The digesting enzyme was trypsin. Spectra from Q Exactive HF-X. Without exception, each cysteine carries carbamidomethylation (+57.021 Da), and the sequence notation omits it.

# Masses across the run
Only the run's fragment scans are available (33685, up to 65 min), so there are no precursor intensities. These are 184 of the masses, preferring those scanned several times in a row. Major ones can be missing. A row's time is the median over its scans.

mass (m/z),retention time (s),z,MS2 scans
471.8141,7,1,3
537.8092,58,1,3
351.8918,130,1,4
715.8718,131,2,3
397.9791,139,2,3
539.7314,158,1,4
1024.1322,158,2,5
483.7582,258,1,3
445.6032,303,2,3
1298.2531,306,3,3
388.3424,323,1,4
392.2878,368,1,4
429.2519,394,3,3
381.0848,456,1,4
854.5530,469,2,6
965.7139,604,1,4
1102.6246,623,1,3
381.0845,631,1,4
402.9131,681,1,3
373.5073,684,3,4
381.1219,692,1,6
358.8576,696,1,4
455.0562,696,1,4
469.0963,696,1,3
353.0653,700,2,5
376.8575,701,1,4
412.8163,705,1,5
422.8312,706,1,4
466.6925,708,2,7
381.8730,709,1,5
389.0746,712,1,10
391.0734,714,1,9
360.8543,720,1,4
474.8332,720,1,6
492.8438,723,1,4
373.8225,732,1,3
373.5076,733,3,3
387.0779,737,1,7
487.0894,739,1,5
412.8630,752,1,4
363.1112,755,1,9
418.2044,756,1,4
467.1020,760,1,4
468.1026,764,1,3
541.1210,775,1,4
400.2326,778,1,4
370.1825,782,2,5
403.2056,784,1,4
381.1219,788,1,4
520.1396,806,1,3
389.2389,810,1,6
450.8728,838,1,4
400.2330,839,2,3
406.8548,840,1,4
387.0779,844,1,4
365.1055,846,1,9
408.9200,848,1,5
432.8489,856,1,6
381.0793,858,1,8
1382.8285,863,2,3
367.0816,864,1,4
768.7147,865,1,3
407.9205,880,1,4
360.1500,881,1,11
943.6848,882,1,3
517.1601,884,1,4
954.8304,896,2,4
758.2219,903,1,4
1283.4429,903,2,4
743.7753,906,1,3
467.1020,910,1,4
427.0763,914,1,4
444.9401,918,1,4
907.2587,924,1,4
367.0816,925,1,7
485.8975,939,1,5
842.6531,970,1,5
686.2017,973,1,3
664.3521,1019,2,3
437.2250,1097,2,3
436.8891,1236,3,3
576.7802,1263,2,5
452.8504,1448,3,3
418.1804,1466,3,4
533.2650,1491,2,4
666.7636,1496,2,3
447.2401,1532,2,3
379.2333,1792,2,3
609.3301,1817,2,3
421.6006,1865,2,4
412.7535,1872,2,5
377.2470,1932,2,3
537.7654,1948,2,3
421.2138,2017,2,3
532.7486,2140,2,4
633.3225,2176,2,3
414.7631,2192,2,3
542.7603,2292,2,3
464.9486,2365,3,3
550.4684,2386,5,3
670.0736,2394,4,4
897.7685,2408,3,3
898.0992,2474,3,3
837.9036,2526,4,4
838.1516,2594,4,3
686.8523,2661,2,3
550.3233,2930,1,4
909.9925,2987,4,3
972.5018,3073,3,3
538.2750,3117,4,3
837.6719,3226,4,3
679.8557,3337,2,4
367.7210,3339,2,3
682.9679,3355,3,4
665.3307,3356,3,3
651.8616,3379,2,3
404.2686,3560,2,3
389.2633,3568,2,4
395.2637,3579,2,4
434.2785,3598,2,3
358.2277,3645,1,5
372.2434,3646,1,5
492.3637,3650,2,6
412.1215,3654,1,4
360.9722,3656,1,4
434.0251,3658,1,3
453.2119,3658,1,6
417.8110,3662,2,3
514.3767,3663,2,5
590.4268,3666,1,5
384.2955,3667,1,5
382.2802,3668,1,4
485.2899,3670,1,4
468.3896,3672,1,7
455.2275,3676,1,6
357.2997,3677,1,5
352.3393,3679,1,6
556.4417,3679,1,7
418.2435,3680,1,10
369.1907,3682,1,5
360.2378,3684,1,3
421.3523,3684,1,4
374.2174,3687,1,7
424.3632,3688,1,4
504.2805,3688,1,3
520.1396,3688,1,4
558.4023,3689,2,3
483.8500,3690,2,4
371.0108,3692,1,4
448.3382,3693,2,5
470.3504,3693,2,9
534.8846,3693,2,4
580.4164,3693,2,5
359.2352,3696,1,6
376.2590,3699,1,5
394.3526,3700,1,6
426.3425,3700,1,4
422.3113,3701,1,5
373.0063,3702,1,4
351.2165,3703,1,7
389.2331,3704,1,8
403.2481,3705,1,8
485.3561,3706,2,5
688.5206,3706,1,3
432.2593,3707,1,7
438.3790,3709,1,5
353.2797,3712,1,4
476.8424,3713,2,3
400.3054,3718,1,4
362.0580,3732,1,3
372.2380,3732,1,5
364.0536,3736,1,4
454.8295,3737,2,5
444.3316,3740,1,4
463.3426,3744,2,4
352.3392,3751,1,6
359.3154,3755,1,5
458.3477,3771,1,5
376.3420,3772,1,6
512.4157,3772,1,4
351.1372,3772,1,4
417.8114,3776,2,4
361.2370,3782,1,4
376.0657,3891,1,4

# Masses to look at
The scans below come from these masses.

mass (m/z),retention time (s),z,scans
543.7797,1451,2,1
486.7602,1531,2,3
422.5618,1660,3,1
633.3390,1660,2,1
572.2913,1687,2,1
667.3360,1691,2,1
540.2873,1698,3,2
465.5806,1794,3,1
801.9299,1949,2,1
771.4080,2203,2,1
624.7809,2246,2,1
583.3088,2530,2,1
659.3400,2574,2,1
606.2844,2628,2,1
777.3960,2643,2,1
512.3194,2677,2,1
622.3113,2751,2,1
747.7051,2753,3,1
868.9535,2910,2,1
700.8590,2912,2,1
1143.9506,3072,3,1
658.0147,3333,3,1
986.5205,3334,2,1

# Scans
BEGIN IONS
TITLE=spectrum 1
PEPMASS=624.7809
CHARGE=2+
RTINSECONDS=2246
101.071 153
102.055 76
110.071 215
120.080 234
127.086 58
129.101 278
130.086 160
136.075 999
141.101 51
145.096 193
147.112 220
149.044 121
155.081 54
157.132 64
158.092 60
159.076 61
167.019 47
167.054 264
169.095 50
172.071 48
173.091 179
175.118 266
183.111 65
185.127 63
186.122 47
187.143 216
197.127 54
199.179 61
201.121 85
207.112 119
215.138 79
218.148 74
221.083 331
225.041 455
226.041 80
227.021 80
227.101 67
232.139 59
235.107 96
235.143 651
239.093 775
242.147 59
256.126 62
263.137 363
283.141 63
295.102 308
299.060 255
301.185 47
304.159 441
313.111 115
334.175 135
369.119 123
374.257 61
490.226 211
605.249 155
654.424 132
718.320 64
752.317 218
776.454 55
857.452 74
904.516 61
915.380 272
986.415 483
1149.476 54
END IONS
Top candidate: VYAYFDADER
Match probability: 99%
Annotation: 102.06 imm. E, 120.08 imm. F, 136.08 imm. Y, 158.09 y1-17, 175.12 y1, 207.11 internal YA-28, 235.11 internal YA, 235.14 a2, 263.14 b2, 304.16 y2, 334.18 b3, 490.23 y4, 605.25 y5, 752.32 y6, 915.38 y7, 986.42 y8, 1149.48 y9

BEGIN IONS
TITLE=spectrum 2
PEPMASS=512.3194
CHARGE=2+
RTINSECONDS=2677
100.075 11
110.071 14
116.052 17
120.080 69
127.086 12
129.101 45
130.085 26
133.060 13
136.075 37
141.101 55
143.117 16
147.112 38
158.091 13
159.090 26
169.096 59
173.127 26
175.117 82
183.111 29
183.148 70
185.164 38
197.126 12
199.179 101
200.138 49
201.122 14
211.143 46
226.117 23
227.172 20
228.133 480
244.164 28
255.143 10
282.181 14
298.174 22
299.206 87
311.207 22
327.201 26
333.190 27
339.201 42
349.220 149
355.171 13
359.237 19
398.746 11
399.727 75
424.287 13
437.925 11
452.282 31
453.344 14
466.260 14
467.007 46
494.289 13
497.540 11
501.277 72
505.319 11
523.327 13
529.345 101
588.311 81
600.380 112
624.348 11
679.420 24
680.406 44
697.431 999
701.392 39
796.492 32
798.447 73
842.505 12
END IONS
Top candidate: GGLVPAGLLAR
Match probability: 99%
Annotation: 141.10 internal PA-28, 158.09 y1-17, 169.10 internal PA, 175.12 y1, 197.13 internal VP, 199.18 internal LL-28, 200.14 a3, 226.12 internal PAG, 227.17 internal LL, 228.13 b3, 299.21 a4, 327.20 b4, 339.20 internal PAGL, 349.22 y7^2, 359.24 y3, 452.28 internal PAGLL, 529.35 y5, 600.38 y6, 680.41 y7-17, 697.43 y7, 796.49 y8

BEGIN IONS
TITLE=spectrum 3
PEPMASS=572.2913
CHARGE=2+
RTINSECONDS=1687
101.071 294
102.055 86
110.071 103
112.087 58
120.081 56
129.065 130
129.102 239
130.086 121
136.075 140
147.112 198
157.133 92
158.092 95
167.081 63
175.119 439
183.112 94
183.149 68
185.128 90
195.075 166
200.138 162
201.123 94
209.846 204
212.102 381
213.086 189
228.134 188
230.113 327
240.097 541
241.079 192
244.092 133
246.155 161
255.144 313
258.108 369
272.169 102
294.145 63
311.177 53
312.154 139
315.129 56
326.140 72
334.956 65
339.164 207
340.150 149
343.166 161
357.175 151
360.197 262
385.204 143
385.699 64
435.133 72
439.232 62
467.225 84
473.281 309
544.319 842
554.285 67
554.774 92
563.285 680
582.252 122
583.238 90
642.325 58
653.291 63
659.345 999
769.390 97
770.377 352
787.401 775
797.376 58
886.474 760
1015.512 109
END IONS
Top candidate: QEVQDALNAR
Match probability: 99%
Annotation: 101.07 a1, 102.06 imm. E, 112.09 imm. R-17, 157.13 internal AL-28, 158.09 y1-17, 175.12 y1, 185.13 internal AL, 200.14 internal VQ-28, 228.13 internal VQ, 230.11 a2, 240.10 b2-18, 241.08 b2-17, 244.09 internal QD, 246.16 y2, 258.11 b2, 315.13 internal QDA, 339.16 b3-18, 340.15 b3-17, 357.18 b3, 360.20 y3, 385.20 y7-18^2, 467.23 b4-18, 473.28 y4, 544.32 y5, 563.29 p-18^2, 582.25 b5-18, 583.24 b5-17, 653.29 b6-18, 659.35 y6, 769.39 y7-18, 770.38 y7-17, 787.40 y7, 886.47 y8, 1015.51 y9

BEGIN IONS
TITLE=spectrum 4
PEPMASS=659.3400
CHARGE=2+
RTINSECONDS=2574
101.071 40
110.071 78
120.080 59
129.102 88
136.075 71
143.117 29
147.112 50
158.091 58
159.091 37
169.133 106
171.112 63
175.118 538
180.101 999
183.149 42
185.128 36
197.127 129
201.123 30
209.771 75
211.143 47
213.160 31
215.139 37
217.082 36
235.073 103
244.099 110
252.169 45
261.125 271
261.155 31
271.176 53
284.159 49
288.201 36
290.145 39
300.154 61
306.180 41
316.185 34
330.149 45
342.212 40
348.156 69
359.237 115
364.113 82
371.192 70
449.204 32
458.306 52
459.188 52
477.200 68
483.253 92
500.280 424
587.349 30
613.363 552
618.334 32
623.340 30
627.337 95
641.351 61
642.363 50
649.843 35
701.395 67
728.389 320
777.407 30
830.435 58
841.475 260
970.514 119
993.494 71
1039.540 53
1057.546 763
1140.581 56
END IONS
Top candidate: IM(ox)SEIDIPLDR
Match probability: 50%
Other contenders: IM(ox)SEIDLPLDR (confidence 50%)
The sequence fits with Ile and with Leu.
Annotation (best match): 158.09 y1-17, 175.12 y1, 183.15 internal IP-28, 197.13 b2-64, 211.14 internal IP, 217.08 internal SE, 235.07 internal M(ox)S, 261.13 b2, 284.16 b3-64, 290.15 y2, 330.15 b3-18, 348.16 b3, 364.11 internal M(ox)SE, 449.20 a4, 459.19 b4-18, 477.20 b4, 483.25 y4-17, 500.28 y4, 613.36 y5, 627.34 p-64^2, 728.39 y6, 841.48 y7, 970.51 y8, 1039.54 y9-18, 1057.55 y9, 1140.58 y10-64

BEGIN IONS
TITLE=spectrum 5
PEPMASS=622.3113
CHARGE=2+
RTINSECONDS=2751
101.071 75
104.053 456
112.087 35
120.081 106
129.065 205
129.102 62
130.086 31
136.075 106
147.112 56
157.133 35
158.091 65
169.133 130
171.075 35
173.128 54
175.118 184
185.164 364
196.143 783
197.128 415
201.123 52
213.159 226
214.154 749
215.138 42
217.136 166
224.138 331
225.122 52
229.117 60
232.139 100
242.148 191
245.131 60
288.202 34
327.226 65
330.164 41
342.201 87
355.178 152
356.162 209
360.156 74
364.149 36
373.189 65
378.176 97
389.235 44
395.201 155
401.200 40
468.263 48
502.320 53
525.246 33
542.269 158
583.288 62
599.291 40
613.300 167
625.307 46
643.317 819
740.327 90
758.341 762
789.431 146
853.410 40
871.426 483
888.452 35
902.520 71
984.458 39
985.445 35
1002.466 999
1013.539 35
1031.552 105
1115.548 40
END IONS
Top candidate: QIMLDTFYGR
Match probability: 99%
Annotation: 101.07 a1, 104.05 imm. M, 112.09 imm. R-17, 120.08 imm. F, 136.08 imm. Y, 158.09 y1-17, 175.12 y1, 201.12 internal LD-28, 214.15 a2, 217.14 internal IM-28, 224.14 b2-18, 225.12 b2-17, 229.12 internal LD, 232.14 y2, 242.15 b2, 245.13 internal IM, 330.16 internal LDT, 355.18 b3-18, 356.16 b3-17, 360.16 internal MLD, 364.15 internal DTF, 373.19 b3, 378.18 y3-17, 395.20 y3, 468.26 b4-18, 525.25 y4-17, 542.27 y4, 583.29 b5-18, 613.30 p-18^2, 625.31 y5-18, 643.32 y5, 740.33 y6-18, 758.34 y6, 853.41 y7-18, 871.43 y7, 984.46 y8-18, 985.45 y8-17, 1002.47 y8, 1115.55 y9

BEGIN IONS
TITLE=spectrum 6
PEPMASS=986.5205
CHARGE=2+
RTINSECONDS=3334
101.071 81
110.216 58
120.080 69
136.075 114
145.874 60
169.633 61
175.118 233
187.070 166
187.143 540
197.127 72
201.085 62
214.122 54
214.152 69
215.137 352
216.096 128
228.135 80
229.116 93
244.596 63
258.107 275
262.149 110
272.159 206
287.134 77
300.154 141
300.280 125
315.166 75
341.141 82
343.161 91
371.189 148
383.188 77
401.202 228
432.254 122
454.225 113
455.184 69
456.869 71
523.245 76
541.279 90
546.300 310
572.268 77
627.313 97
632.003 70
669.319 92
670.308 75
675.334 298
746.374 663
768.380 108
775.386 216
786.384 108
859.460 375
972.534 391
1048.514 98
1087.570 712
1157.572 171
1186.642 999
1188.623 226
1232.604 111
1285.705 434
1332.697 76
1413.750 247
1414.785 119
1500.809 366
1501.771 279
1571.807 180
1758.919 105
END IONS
Top candidate: TLGEASQVVDLLAENGLSR
Match probability: 99%
Annotation: 101.07 imm. Q, 175.12 y1, 187.07 internal GE, 187.14 a2, 197.13 b2-18, 201.09 internal EA, 215.14 b2, 216.10 internal SQ, 228.14 internal QV, 229.12 internal DL, 258.11 internal GEA, 262.15 y2, 272.16 b3, 287.13 internal ASQ, 300.15 internal LGE, 315.17 internal SQV, 371.19 internal LGEA, 383.19 b4-18, 401.20 b4, 432.25 y4, 454.23 b5-18, 546.30 y5, 669.32 b7-18, 670.31 b7-17, 675.33 y6, 746.37 y7, 768.38 b8-18, 859.46 y8, 972.53 y9, 1087.57 y10, 1186.64 y11, 1285.71 y12, 1413.75 y13, 1500.81 y14

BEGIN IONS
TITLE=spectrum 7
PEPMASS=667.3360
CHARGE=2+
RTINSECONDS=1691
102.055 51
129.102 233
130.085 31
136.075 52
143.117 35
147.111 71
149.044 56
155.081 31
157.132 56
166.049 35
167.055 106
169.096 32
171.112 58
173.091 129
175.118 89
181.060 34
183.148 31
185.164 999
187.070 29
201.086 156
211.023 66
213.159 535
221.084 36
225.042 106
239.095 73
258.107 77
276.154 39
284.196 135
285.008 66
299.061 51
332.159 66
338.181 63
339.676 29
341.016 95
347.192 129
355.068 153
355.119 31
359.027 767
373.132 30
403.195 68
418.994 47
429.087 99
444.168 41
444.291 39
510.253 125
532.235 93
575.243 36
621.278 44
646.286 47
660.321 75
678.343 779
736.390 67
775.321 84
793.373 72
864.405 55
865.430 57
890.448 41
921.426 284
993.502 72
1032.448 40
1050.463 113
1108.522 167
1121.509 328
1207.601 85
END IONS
Top candidate: LVAEGADPAYAEK
Match probability: 99%
Annotation: 102.06 imm. E, 129.10 y1-18, 130.09 y1-17, 136.08 imm. Y, 143.12 internal VA-28, 147.11 y1, 169.10 internal PA, 171.11 internal VA, 173.09 internal AE-28, 185.16 a2, 187.07 internal EG, 201.09 internal AE, 213.16 b2, 258.11 internal AEG, 276.15 y2, 284.20 b3, 332.16 internal PAY, 339.68 y6^2, 347.19 y3, 373.13 internal EGAD, 403.20 internal PAYA, 510.25 y4, 532.24 internal PAYAE, 678.34 y6, 793.37 y7, 864.41 y8, 921.43 y9, 1050.46 y10, 1121.51 y11

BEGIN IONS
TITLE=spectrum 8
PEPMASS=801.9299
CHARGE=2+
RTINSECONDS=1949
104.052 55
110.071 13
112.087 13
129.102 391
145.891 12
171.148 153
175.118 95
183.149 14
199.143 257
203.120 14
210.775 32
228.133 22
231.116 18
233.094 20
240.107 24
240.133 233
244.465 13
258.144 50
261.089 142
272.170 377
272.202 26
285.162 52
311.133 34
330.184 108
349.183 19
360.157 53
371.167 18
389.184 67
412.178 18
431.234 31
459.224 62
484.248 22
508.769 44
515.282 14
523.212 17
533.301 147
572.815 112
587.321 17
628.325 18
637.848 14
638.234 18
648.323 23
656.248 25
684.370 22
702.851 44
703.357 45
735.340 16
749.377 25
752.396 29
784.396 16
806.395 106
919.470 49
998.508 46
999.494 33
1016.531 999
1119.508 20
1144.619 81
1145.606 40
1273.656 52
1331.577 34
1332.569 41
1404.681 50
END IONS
Top candidate: VVMEKPLGTDLASSR
Match probability: 99%
Annotation: 104.05 imm. M, 112.09 imm. R-17, 171.15 a2, 175.12 y1, 199.14 b2, 203.12 internal VM-28, 231.12 internal VM, 233.09 internal ME-28, 240.13 internal EK-18, 258.14 internal EK, 261.09 internal ME, 330.18 b3, 349.18 y3, 360.16 internal VME, 389.18 internal MEK, 459.22 b4, 508.77 y10^2, 515.28 y5-18, 533.30 y5, 572.82 y11^2, 587.32 b5, 628.33 y12-18^2, 648.32 y6, 684.37 b6, 702.85 y13^2, 703.36 y13^2+i, 749.38 y7, 752.40 y14^2, 806.40 y8, 919.47 y9, 998.51 y10-18, 999.49 y10-17, 1016.53 y10, 1144.62 y11, 1273.66 y12, 1404.68 y13

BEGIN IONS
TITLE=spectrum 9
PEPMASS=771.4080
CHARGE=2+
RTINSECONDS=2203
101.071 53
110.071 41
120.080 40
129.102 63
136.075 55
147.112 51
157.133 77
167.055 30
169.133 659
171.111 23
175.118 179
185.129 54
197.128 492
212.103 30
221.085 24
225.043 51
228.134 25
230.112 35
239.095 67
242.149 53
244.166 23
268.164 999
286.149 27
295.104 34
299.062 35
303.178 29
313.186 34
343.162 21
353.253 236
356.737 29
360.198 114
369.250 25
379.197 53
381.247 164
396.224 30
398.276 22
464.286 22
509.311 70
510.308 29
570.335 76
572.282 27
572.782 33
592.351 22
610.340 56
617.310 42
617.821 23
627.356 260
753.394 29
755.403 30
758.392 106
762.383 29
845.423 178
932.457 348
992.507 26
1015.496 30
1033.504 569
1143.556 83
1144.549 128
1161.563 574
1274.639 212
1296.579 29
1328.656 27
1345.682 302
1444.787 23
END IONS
Top candidate: PVAIQTSSMGPIGGAR
Match probability: 99%
Annotation: 101.07 imm. Q, 157.13 internal AI-28, 169.13 a2, 171.11 internal VA, 175.12 y1, 185.13 internal AI, 197.13 b2, 212.10 internal QT-18, 228.13 internal IGG, 230.11 internal QT, 242.15 internal IQ, 268.16 b3, 286.15 y3-17, 303.18 y3, 313.19 internal AIQ, 353.25 a4, 360.20 y4, 381.25 b4, 396.22 internal PIGGA, 509.31 b5, 570.34 y6, 572.28 y12-18^2, 572.78 y12-18^2+i, 627.36 y7, 758.39 y8, 845.42 y9, 932.46 y10, 1015.50 y11-18, 1033.50 y11, 1143.56 y12-18, 1161.56 y12, 1274.64 y13, 1328.66 y14-17, 1345.68 y14

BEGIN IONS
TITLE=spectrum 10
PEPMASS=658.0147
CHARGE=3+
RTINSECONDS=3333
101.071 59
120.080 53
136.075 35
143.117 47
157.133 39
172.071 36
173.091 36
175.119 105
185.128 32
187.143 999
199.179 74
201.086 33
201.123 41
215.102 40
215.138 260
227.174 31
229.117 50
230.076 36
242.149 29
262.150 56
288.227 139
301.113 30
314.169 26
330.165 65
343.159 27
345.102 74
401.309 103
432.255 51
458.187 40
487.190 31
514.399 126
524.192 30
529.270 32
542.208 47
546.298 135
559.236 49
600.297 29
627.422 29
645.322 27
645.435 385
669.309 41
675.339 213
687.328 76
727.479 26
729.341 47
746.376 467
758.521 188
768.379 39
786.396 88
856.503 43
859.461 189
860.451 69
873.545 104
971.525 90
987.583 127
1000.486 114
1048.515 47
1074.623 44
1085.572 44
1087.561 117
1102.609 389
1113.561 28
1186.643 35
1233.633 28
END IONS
The same neutral mass as scan 6, at another charge and at about the same time. Shared peaks include that scan's y2, y4, y5, y6, y7, y8, y10 and y11.
Top candidate: TLGEASQVVDLLAENGLSR
Match probability: 99%
Annotation: 101.07 imm. Q, 157.13 internal LA-28, 172.07 internal NG, 173.09 internal EA-28, 175.12 y1, 185.13 internal LA, 187.14 a2, 199.18 internal LL-28, 201.09 internal EA, 201.12 internal LS, 215.10 internal VD, 215.14 b2, 227.17 internal LL, 229.12 internal DL, 262.15 y2, 301.11 internal ENG, 314.17 internal VVD, 432.26 y4, 529.27 y5-17, 546.30 y5, 675.34 y6, 687.33 b7, 746.38 y7, 768.38 b8-18, 786.40 b8, 859.46 y8, 1000.49 b10, 1087.56 y10, 1186.64 y11

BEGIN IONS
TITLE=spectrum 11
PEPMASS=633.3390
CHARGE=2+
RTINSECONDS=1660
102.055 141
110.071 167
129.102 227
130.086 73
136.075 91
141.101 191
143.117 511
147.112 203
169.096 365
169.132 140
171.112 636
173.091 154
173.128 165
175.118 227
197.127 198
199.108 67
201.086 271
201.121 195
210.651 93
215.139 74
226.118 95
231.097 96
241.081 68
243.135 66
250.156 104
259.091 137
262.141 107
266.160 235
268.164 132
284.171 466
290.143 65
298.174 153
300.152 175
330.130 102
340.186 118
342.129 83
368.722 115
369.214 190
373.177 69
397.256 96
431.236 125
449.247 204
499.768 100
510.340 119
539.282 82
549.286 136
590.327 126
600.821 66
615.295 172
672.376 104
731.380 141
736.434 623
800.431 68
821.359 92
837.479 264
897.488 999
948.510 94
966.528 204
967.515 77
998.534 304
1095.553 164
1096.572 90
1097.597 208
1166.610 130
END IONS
Top candidate: VAEETPELIHK
Match probability: 99%
Annotation: 102.06 imm. E, 110.07 imm. H, 129.10 y1-18, 130.09 y1-17, 143.12 a2, 147.11 y1, 171.11 b2, 266.16 y2-18, 284.17 y2, 300.15 b3, 330.13 internal AEE, 340.19 internal PEL, 368.72 y6^2, 397.26 y3, 510.34 y4, 539.28 y9-18^2, 590.33 internal PELIH, 736.43 y6, 837.48 y7, 948.51 y8-18, 966.53 y8, 1095.55 y9, 1166.61 y10

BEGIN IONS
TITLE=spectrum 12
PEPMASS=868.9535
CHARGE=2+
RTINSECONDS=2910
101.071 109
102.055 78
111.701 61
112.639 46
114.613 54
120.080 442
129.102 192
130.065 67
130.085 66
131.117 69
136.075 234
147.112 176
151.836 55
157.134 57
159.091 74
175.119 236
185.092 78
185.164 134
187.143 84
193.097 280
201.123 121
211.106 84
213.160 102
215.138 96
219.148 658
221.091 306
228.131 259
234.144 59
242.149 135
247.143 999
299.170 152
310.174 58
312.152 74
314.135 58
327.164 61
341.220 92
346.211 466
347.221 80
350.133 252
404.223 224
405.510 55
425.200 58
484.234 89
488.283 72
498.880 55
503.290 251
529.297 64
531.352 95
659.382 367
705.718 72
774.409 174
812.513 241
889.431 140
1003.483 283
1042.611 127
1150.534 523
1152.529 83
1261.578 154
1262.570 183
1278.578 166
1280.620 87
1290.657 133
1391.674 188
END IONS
Top candidate: FVVLQFNDDGVVTQR
Match probability: 99%
Annotation: 101.07 imm. Q, 120.08 imm. F, 175.12 y1, 185.16 internal VL-28, 201.12 internal VT, 213.16 internal VL, 219.15 a2, 242.15 internal LQ, 247.14 b2, 346.21 b3, 404.22 y3, 488.28 internal VLQF, 503.29 y4, 659.38 y6, 774.41 y7, 889.43 y8, 1003.48 y9, 1150.53 y10, 1261.58 y11-17, 1278.58 y11, 1391.67 y12

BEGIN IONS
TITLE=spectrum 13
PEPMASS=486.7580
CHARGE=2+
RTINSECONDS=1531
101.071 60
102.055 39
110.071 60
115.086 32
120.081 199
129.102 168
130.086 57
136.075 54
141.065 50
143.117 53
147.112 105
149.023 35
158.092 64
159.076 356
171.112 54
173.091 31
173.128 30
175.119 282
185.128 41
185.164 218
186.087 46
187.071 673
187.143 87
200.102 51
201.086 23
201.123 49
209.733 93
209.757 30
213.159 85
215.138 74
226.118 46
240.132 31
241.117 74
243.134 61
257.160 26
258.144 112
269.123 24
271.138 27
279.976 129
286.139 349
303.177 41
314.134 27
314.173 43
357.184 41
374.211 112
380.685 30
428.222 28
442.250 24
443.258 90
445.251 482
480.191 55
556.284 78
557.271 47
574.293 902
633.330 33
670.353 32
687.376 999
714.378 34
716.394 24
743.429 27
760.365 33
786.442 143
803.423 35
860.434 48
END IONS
Top candidate: DAVIEAAQR
Match probability: 99%
Annotation: 101.07 imm. Q, 102.06 imm. E, 143.12 internal AV-28, 158.09 y1-17, 159.08 a2, 171.11 internal AV, 173.09 internal EA-28, 175.12 y1, 185.16 internal VI-28, 187.07 b2, 200.10 internal AQ, 201.09 internal EA, 213.16 internal VI, 215.14 internal IE-28, 243.13 internal IE, 258.14 a3, 271.14 internal AAQ, 286.14 b3, 303.18 y2, 314.17 internal IEA, 357.18 y3-17, 374.21 y3, 428.22 y4-17, 445.25 y4, 556.28 y5-18, 557.27 y5-17, 574.29 y5, 687.38 y6, 786.44 y7

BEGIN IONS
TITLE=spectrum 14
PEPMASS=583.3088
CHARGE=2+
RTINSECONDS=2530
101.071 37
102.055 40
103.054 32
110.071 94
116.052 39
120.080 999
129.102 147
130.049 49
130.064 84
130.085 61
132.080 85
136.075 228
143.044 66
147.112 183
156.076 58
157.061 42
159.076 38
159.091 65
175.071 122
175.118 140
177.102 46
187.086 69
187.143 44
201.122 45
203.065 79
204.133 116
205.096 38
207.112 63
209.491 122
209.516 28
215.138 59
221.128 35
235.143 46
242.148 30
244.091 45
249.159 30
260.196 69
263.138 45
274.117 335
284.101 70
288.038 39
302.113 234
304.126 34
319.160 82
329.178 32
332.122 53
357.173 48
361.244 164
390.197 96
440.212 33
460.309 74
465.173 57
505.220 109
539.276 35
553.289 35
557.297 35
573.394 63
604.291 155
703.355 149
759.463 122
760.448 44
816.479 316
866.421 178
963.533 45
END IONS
Top candidate: DSFGGEIVTLK
Match probability: 99%
Annotation: 102.06 imm. E, 120.08 imm. F, 129.10 y1-18, 130.09 y1-17, 147.11 y1, 175.07 a2, 203.07 b2, 244.09 internal GGE, 260.20 y2, 332.12 b3-18, 357.17 internal GGEI, 361.24 y3, 460.31 y4, 573.39 y5, 759.46 y7, 816.48 y8, 963.53 y9
Looks chimeric with: DWYVVDADGK (2+), giving 204.13 y2, 302.11 b2, 319.16 y3, 390.20 y4, 465.17 b3, 505.22 y5, 604.29 y6, 703.36 y7, 866.42 y8

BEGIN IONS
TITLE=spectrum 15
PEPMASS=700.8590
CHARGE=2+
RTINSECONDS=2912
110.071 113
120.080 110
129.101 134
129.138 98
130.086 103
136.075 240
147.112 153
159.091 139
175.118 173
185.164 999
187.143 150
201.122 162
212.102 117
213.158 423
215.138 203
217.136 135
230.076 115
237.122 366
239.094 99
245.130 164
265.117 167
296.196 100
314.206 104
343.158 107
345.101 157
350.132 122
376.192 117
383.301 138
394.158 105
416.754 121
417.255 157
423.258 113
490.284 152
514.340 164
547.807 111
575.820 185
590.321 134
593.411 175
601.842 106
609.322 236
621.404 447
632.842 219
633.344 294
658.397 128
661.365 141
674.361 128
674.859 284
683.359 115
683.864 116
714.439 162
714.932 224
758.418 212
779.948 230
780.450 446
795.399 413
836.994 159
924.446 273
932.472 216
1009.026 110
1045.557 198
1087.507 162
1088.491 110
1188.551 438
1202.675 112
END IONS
Top candidate: IVTYEWGEYLK
Match probability: 99%
Annotation: 129.10 y1-18, 130.09 y1-17, 136.08 imm. Y, 147.11 y1, 159.09 imm. W, 185.16 a2, 213.16 b2, 296.20 b3-18, 314.21 b3, 350.13 internal GEY, 394.16 internal TYE, 423.26 y3, 609.32 y5, 795.40 y6, 924.45 y7, 1087.51 y8, 1188.55 y9

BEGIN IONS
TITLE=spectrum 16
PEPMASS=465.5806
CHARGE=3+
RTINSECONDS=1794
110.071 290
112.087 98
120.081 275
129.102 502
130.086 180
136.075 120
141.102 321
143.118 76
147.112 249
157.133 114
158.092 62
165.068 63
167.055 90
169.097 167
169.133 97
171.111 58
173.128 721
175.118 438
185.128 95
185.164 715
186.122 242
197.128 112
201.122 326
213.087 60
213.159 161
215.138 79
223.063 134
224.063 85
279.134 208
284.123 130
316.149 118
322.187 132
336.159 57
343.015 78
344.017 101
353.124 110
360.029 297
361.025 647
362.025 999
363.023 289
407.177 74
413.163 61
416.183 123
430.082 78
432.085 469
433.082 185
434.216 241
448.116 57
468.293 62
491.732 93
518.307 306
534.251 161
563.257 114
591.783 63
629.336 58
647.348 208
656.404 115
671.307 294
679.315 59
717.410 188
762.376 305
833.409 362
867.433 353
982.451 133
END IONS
Top candidate: VISIDPVHNDSAK
Match probability: 99%
Annotation: 110.07 imm. H, 129.10 y1-18, 130.09 y1-17, 147.11 y1, 185.16 a2, 201.12 y2-17, 213.16 b2, 316.15 internal SID, 336.16 y6^2, 434.22 y8^2, 491.73 y9^2, 534.25 y5, 563.26 internal PVHND, 591.78 y11^2, 671.31 y6, 867.43 y8, 982.45 y9

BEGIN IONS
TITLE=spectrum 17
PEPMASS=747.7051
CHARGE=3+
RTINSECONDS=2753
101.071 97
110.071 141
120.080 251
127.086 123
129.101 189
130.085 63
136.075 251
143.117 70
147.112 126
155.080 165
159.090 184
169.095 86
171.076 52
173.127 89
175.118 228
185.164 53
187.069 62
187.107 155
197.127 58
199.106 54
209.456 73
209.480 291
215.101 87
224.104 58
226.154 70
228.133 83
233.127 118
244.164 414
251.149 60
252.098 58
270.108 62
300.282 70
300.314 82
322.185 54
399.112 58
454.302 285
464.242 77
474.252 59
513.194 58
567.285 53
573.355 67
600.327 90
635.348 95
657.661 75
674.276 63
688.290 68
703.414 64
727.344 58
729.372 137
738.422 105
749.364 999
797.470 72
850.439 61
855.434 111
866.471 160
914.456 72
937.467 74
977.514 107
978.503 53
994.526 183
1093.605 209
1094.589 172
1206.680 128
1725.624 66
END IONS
Top candidate: VDGPYGEEGMIVQQFHPLPK
Match probability: 90%
Annotation: 101.07 imm. Q, 110.07 imm. H, 120.08 imm. F, 129.10 y1-18, 130.09 y1-17, 136.08 imm. Y, 147.11 y1, 187.11 a2, 215.10 b2, 226.15 y2-18, 244.16 y2, 270.11 internal DGP, 454.30 y4, 738.42 y6, 855.43 y15^2, 866.47 y7, 977.51 y8-17, 994.53 y8, 1093.61 y9, 1206.68 y10

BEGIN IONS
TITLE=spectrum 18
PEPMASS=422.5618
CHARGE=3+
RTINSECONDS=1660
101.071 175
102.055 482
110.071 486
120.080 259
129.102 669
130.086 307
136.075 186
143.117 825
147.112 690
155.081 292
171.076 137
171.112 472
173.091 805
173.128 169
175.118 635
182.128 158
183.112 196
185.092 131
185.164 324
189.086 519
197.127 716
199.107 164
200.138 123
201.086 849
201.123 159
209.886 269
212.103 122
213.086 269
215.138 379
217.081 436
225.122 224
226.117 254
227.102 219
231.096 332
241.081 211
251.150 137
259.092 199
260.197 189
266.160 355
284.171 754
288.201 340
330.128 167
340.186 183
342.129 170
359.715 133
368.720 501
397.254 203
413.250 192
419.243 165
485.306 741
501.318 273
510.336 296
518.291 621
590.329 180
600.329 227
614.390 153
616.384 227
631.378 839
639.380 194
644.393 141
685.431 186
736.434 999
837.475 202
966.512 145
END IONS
Same neutral mass as scan 11, in a different charge state and at about the same time. Shared peaks include that scan's b2, y1, y2, y3, y4, y6, y6^2 and y7.
Top candidate: VAEETPELIHK
Match probability: 99%
Annotation: 102.06 imm. E, 110.07 imm. H, 129.10 y1-18, 130.09 y1-17, 143.12 a2, 147.11 y1, 171.11 b2, 266.16 y2-18, 284.17 y2, 330.13 internal AEE, 340.19 internal PEL, 359.72 y6-18^2, 368.72 y6^2, 397.25 y3, 419.24 y7^2, 510.34 y4, 590.33 internal PELIH, 639.38 y5, 736.43 y6, 837.48 y7

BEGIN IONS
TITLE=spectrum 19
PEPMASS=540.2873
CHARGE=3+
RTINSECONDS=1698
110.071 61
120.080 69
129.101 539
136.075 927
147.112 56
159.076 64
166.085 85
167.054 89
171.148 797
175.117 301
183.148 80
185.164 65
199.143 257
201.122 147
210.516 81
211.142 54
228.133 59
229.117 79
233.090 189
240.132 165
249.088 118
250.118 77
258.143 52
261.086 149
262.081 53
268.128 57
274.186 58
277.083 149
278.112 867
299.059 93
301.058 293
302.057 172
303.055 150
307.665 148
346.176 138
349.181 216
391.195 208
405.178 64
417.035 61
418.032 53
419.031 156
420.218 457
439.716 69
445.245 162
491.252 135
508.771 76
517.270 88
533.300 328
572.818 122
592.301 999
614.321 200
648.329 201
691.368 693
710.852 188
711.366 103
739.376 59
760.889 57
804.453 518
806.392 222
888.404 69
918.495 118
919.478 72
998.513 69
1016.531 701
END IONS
Compared with scan 8, this peptide measures about 15.99 Da heavier. Recurring here: that scan's y3, y5, y6, y8, y9, y10, y10^2 and y11^2. Shifted by that mass, divided by the ion's charge: scan 8's b3 to 346.18, y13^2 to 710.85.
Top candidate: VVM(ox)EKPLGTDLASSR
Match probability: 99%
Annotation: 171.15 a2, 175.12 y1, 199.14 b2, 346.18 b3, 349.18 y3, 405.18 internal M(ox)EK, 420.22 y4, 508.77 y10^2, 533.30 y5, 572.82 y11^2, 648.33 y6, 710.85 y13^2, 806.39 y8, 919.48 y9, 998.51 y10-18, 1016.53 y10

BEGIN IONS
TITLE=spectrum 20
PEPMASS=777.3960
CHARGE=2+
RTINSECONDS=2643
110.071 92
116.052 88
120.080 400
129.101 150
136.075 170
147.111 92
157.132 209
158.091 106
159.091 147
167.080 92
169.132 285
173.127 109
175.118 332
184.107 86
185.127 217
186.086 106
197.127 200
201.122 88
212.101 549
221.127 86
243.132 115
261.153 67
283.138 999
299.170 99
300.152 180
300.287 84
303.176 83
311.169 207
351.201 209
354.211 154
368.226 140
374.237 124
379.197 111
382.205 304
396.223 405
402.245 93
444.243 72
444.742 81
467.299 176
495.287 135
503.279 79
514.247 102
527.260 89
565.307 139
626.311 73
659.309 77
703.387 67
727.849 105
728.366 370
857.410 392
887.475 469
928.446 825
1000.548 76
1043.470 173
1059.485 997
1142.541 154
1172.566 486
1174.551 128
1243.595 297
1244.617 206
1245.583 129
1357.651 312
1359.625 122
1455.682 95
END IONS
Top candidate: VPNALMAEYYVQR
Match probability: 99%
Annotation: 136.08 imm. Y, 157.13 internal AL-28, 158.09 y1-17, 169.13 a2, 175.12 y1, 184.11 internal PN-28, 185.13 internal AL, 186.09 internal NA, 197.13 b2, 212.10 internal PN, 283.14 internal PNA, 299.17 internal NAL, 303.18 y2, 311.17 b3, 354.21 a4, 382.21 b4, 396.22 internal PNAL, 402.25 y3, 495.29 b5, 527.26 internal PNALM, 565.31 y4, 727.85 y12^2, 728.37 y5, 857.41 y6, 928.45 y7, 1059.49 y8, 1172.57 y9, 1243.60 y10, 1357.65 y11

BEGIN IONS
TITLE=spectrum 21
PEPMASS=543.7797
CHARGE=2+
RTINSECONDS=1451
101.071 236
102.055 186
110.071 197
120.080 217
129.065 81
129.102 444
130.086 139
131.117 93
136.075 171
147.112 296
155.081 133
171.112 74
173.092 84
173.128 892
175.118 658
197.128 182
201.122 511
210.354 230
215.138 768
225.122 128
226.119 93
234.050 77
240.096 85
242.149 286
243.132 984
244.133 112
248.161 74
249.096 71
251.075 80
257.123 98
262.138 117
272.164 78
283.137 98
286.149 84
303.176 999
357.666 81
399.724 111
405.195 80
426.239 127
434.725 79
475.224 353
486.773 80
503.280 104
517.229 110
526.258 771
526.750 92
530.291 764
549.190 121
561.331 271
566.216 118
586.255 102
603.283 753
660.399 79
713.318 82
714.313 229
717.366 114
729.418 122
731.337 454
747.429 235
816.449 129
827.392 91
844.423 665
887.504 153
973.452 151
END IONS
Top candidate: LELQQGDQR
Match probability: 99%
Annotation: 101.07 imm. Q, 102.06 imm. E, 175.12 y1, 215.14 a2, 225.12 b2-18, 242.15 internal LQ, 243.13 b2, 257.12 internal QQ, 286.15 y2-17, 303.18 y2, 357.67 y6-17^2, 475.22 y4, 586.26 y5-17, 603.28 y5, 714.31 y6-17, 731.34 y6, 827.39 y7-17, 844.42 y7, 973.45 y8

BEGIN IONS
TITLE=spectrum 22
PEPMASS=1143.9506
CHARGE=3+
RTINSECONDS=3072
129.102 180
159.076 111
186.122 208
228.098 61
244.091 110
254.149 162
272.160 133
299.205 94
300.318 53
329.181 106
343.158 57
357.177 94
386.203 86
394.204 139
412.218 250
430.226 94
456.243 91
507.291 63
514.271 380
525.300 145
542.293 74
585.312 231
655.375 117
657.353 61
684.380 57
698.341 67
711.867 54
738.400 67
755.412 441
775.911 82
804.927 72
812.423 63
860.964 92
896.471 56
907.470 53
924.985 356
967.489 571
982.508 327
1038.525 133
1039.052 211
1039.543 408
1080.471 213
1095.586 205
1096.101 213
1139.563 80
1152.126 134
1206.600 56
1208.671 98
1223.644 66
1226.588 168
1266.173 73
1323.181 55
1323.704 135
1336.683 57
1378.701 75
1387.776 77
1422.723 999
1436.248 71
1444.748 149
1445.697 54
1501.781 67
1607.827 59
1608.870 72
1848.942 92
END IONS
Top candidate: SALGTLNQNDLLLLN(deam)GALGKPVSTAPDAVAPQNR
Match probability: 99%
Annotation: 159.08 b2, 186.12 internal GK, 244.09 internal N(deam)GA, 254.15 b3-18, 272.16 b3, 299.21 internal LGK, 329.18 b4, 343.16 internal NDL, 357.18 internal LN(deam)GA, 386.20 internal GTLN, 412.22 b5-18, 430.23 b5, 456.24 internal NDLL, 514.27 y4, 525.30 b6-18, 585.31 y5, 657.35 b7, 684.38 y6, 711.87 y14^2, 755.41 y7, 775.91 y15^2, 860.96 y17^2, 896.47 y18^2, 924.99 y19^2, 967.49 y9, 982.51 y20^2, 1038.53 y10, 1039.05 y21^2, 1095.59 y22^2, 1139.56 y11, 1152.13 y23^2, 1208.67 y24^2, 1223.64 b25-17^2, 1226.59 y12, 1266.17 y25^2, 1323.18 y26^2, 1336.68 b13-17, 1378.70 y27-17^2, 1422.72 y14, 1607.83 y16, 1848.94 y19

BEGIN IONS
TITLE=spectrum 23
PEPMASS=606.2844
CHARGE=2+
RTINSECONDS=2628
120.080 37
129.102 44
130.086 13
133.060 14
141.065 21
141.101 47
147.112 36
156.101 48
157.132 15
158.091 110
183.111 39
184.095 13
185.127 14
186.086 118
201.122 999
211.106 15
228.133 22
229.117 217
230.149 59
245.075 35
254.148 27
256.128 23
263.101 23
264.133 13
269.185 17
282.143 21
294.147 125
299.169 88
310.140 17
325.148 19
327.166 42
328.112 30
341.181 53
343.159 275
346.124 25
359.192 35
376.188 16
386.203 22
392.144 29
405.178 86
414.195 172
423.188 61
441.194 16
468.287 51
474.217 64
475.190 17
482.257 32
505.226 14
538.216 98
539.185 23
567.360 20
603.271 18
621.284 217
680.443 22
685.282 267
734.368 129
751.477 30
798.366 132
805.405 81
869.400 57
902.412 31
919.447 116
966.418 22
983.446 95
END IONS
Top candidate: DINAIFDEM(ox)K
Match probability: 99%
Annotation: 120.08 imm. F, 129.10 y1-18, 130.09 y1-17, 147.11 y1, 157.13 internal AI-28, 158.09 internal NA-28, 185.13 internal AI, 186.09 internal NA, 201.12 a2, 211.11 b2-18, 228.13 internal IN, 229.12 b2, 230.15 y2-64, 263.10 internal FD, 294.15 y2, 299.17 internal INA, 325.15 b3-18, 343.16 b3, 359.19 y3-64, 376.19 internal IFD, 386.20 a4, 392.14 internal FDE, 405.18 y3-18, 414.20 b4, 423.19 y3, 474.22 y4-64, 505.23 internal IFDE, 538.22 y4, 621.28 y5-64, 685.28 y5, 734.37 y6-64, 798.37 y6, 805.41 y7-64, 869.40 y7, 919.45 y8-64, 966.42 y8-17, 983.45 y8
Looks chimeric with: DETIALVPPVR (2+), giving 245.08 b2, 346.12 b3, 468.29 y4, 567.36 y5, 680.44 y6, 751.48 y7

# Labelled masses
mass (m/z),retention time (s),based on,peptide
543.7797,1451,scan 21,LELQQGDQR
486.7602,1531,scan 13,DAVIEAAQR
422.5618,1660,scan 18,VAEETPELIHK
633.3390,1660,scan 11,VAEETPELIHK
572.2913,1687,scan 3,QEVQDALNAR
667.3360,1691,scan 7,LVAEGADPAYAEK
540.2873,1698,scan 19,VVM(ox)EKPLGTDLASSR
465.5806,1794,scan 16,VISIDPVHNDSAK
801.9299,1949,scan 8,VVMEKPLGTDLASSR
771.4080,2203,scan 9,PVAIQTSSMGPIGGAR
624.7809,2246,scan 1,VYAYFDADER
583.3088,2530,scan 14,DSFGGEIVTLK
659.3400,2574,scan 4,IM(ox)SEIDIPLDR (I or L uncertain)
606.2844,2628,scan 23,DINAIFDEM(ox)K
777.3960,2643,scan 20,VPNALMAEYYVQR
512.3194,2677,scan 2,GGLVPAGLLAR
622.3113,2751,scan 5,QIMLDTFYGR
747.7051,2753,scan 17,VDGPYGEEGMIVQQFHPLPK
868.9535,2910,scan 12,FVVLQFNDDGVVTQR
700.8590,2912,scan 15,IVTYEWGEYLK
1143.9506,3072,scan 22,SALGTLNQNDLLLLN(deam)GALGKPVSTAPDAVAPQNR
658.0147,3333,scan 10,TLGEASQVVDLLAENGLSR
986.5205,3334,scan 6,TLGEASQVVDLLAENGLSR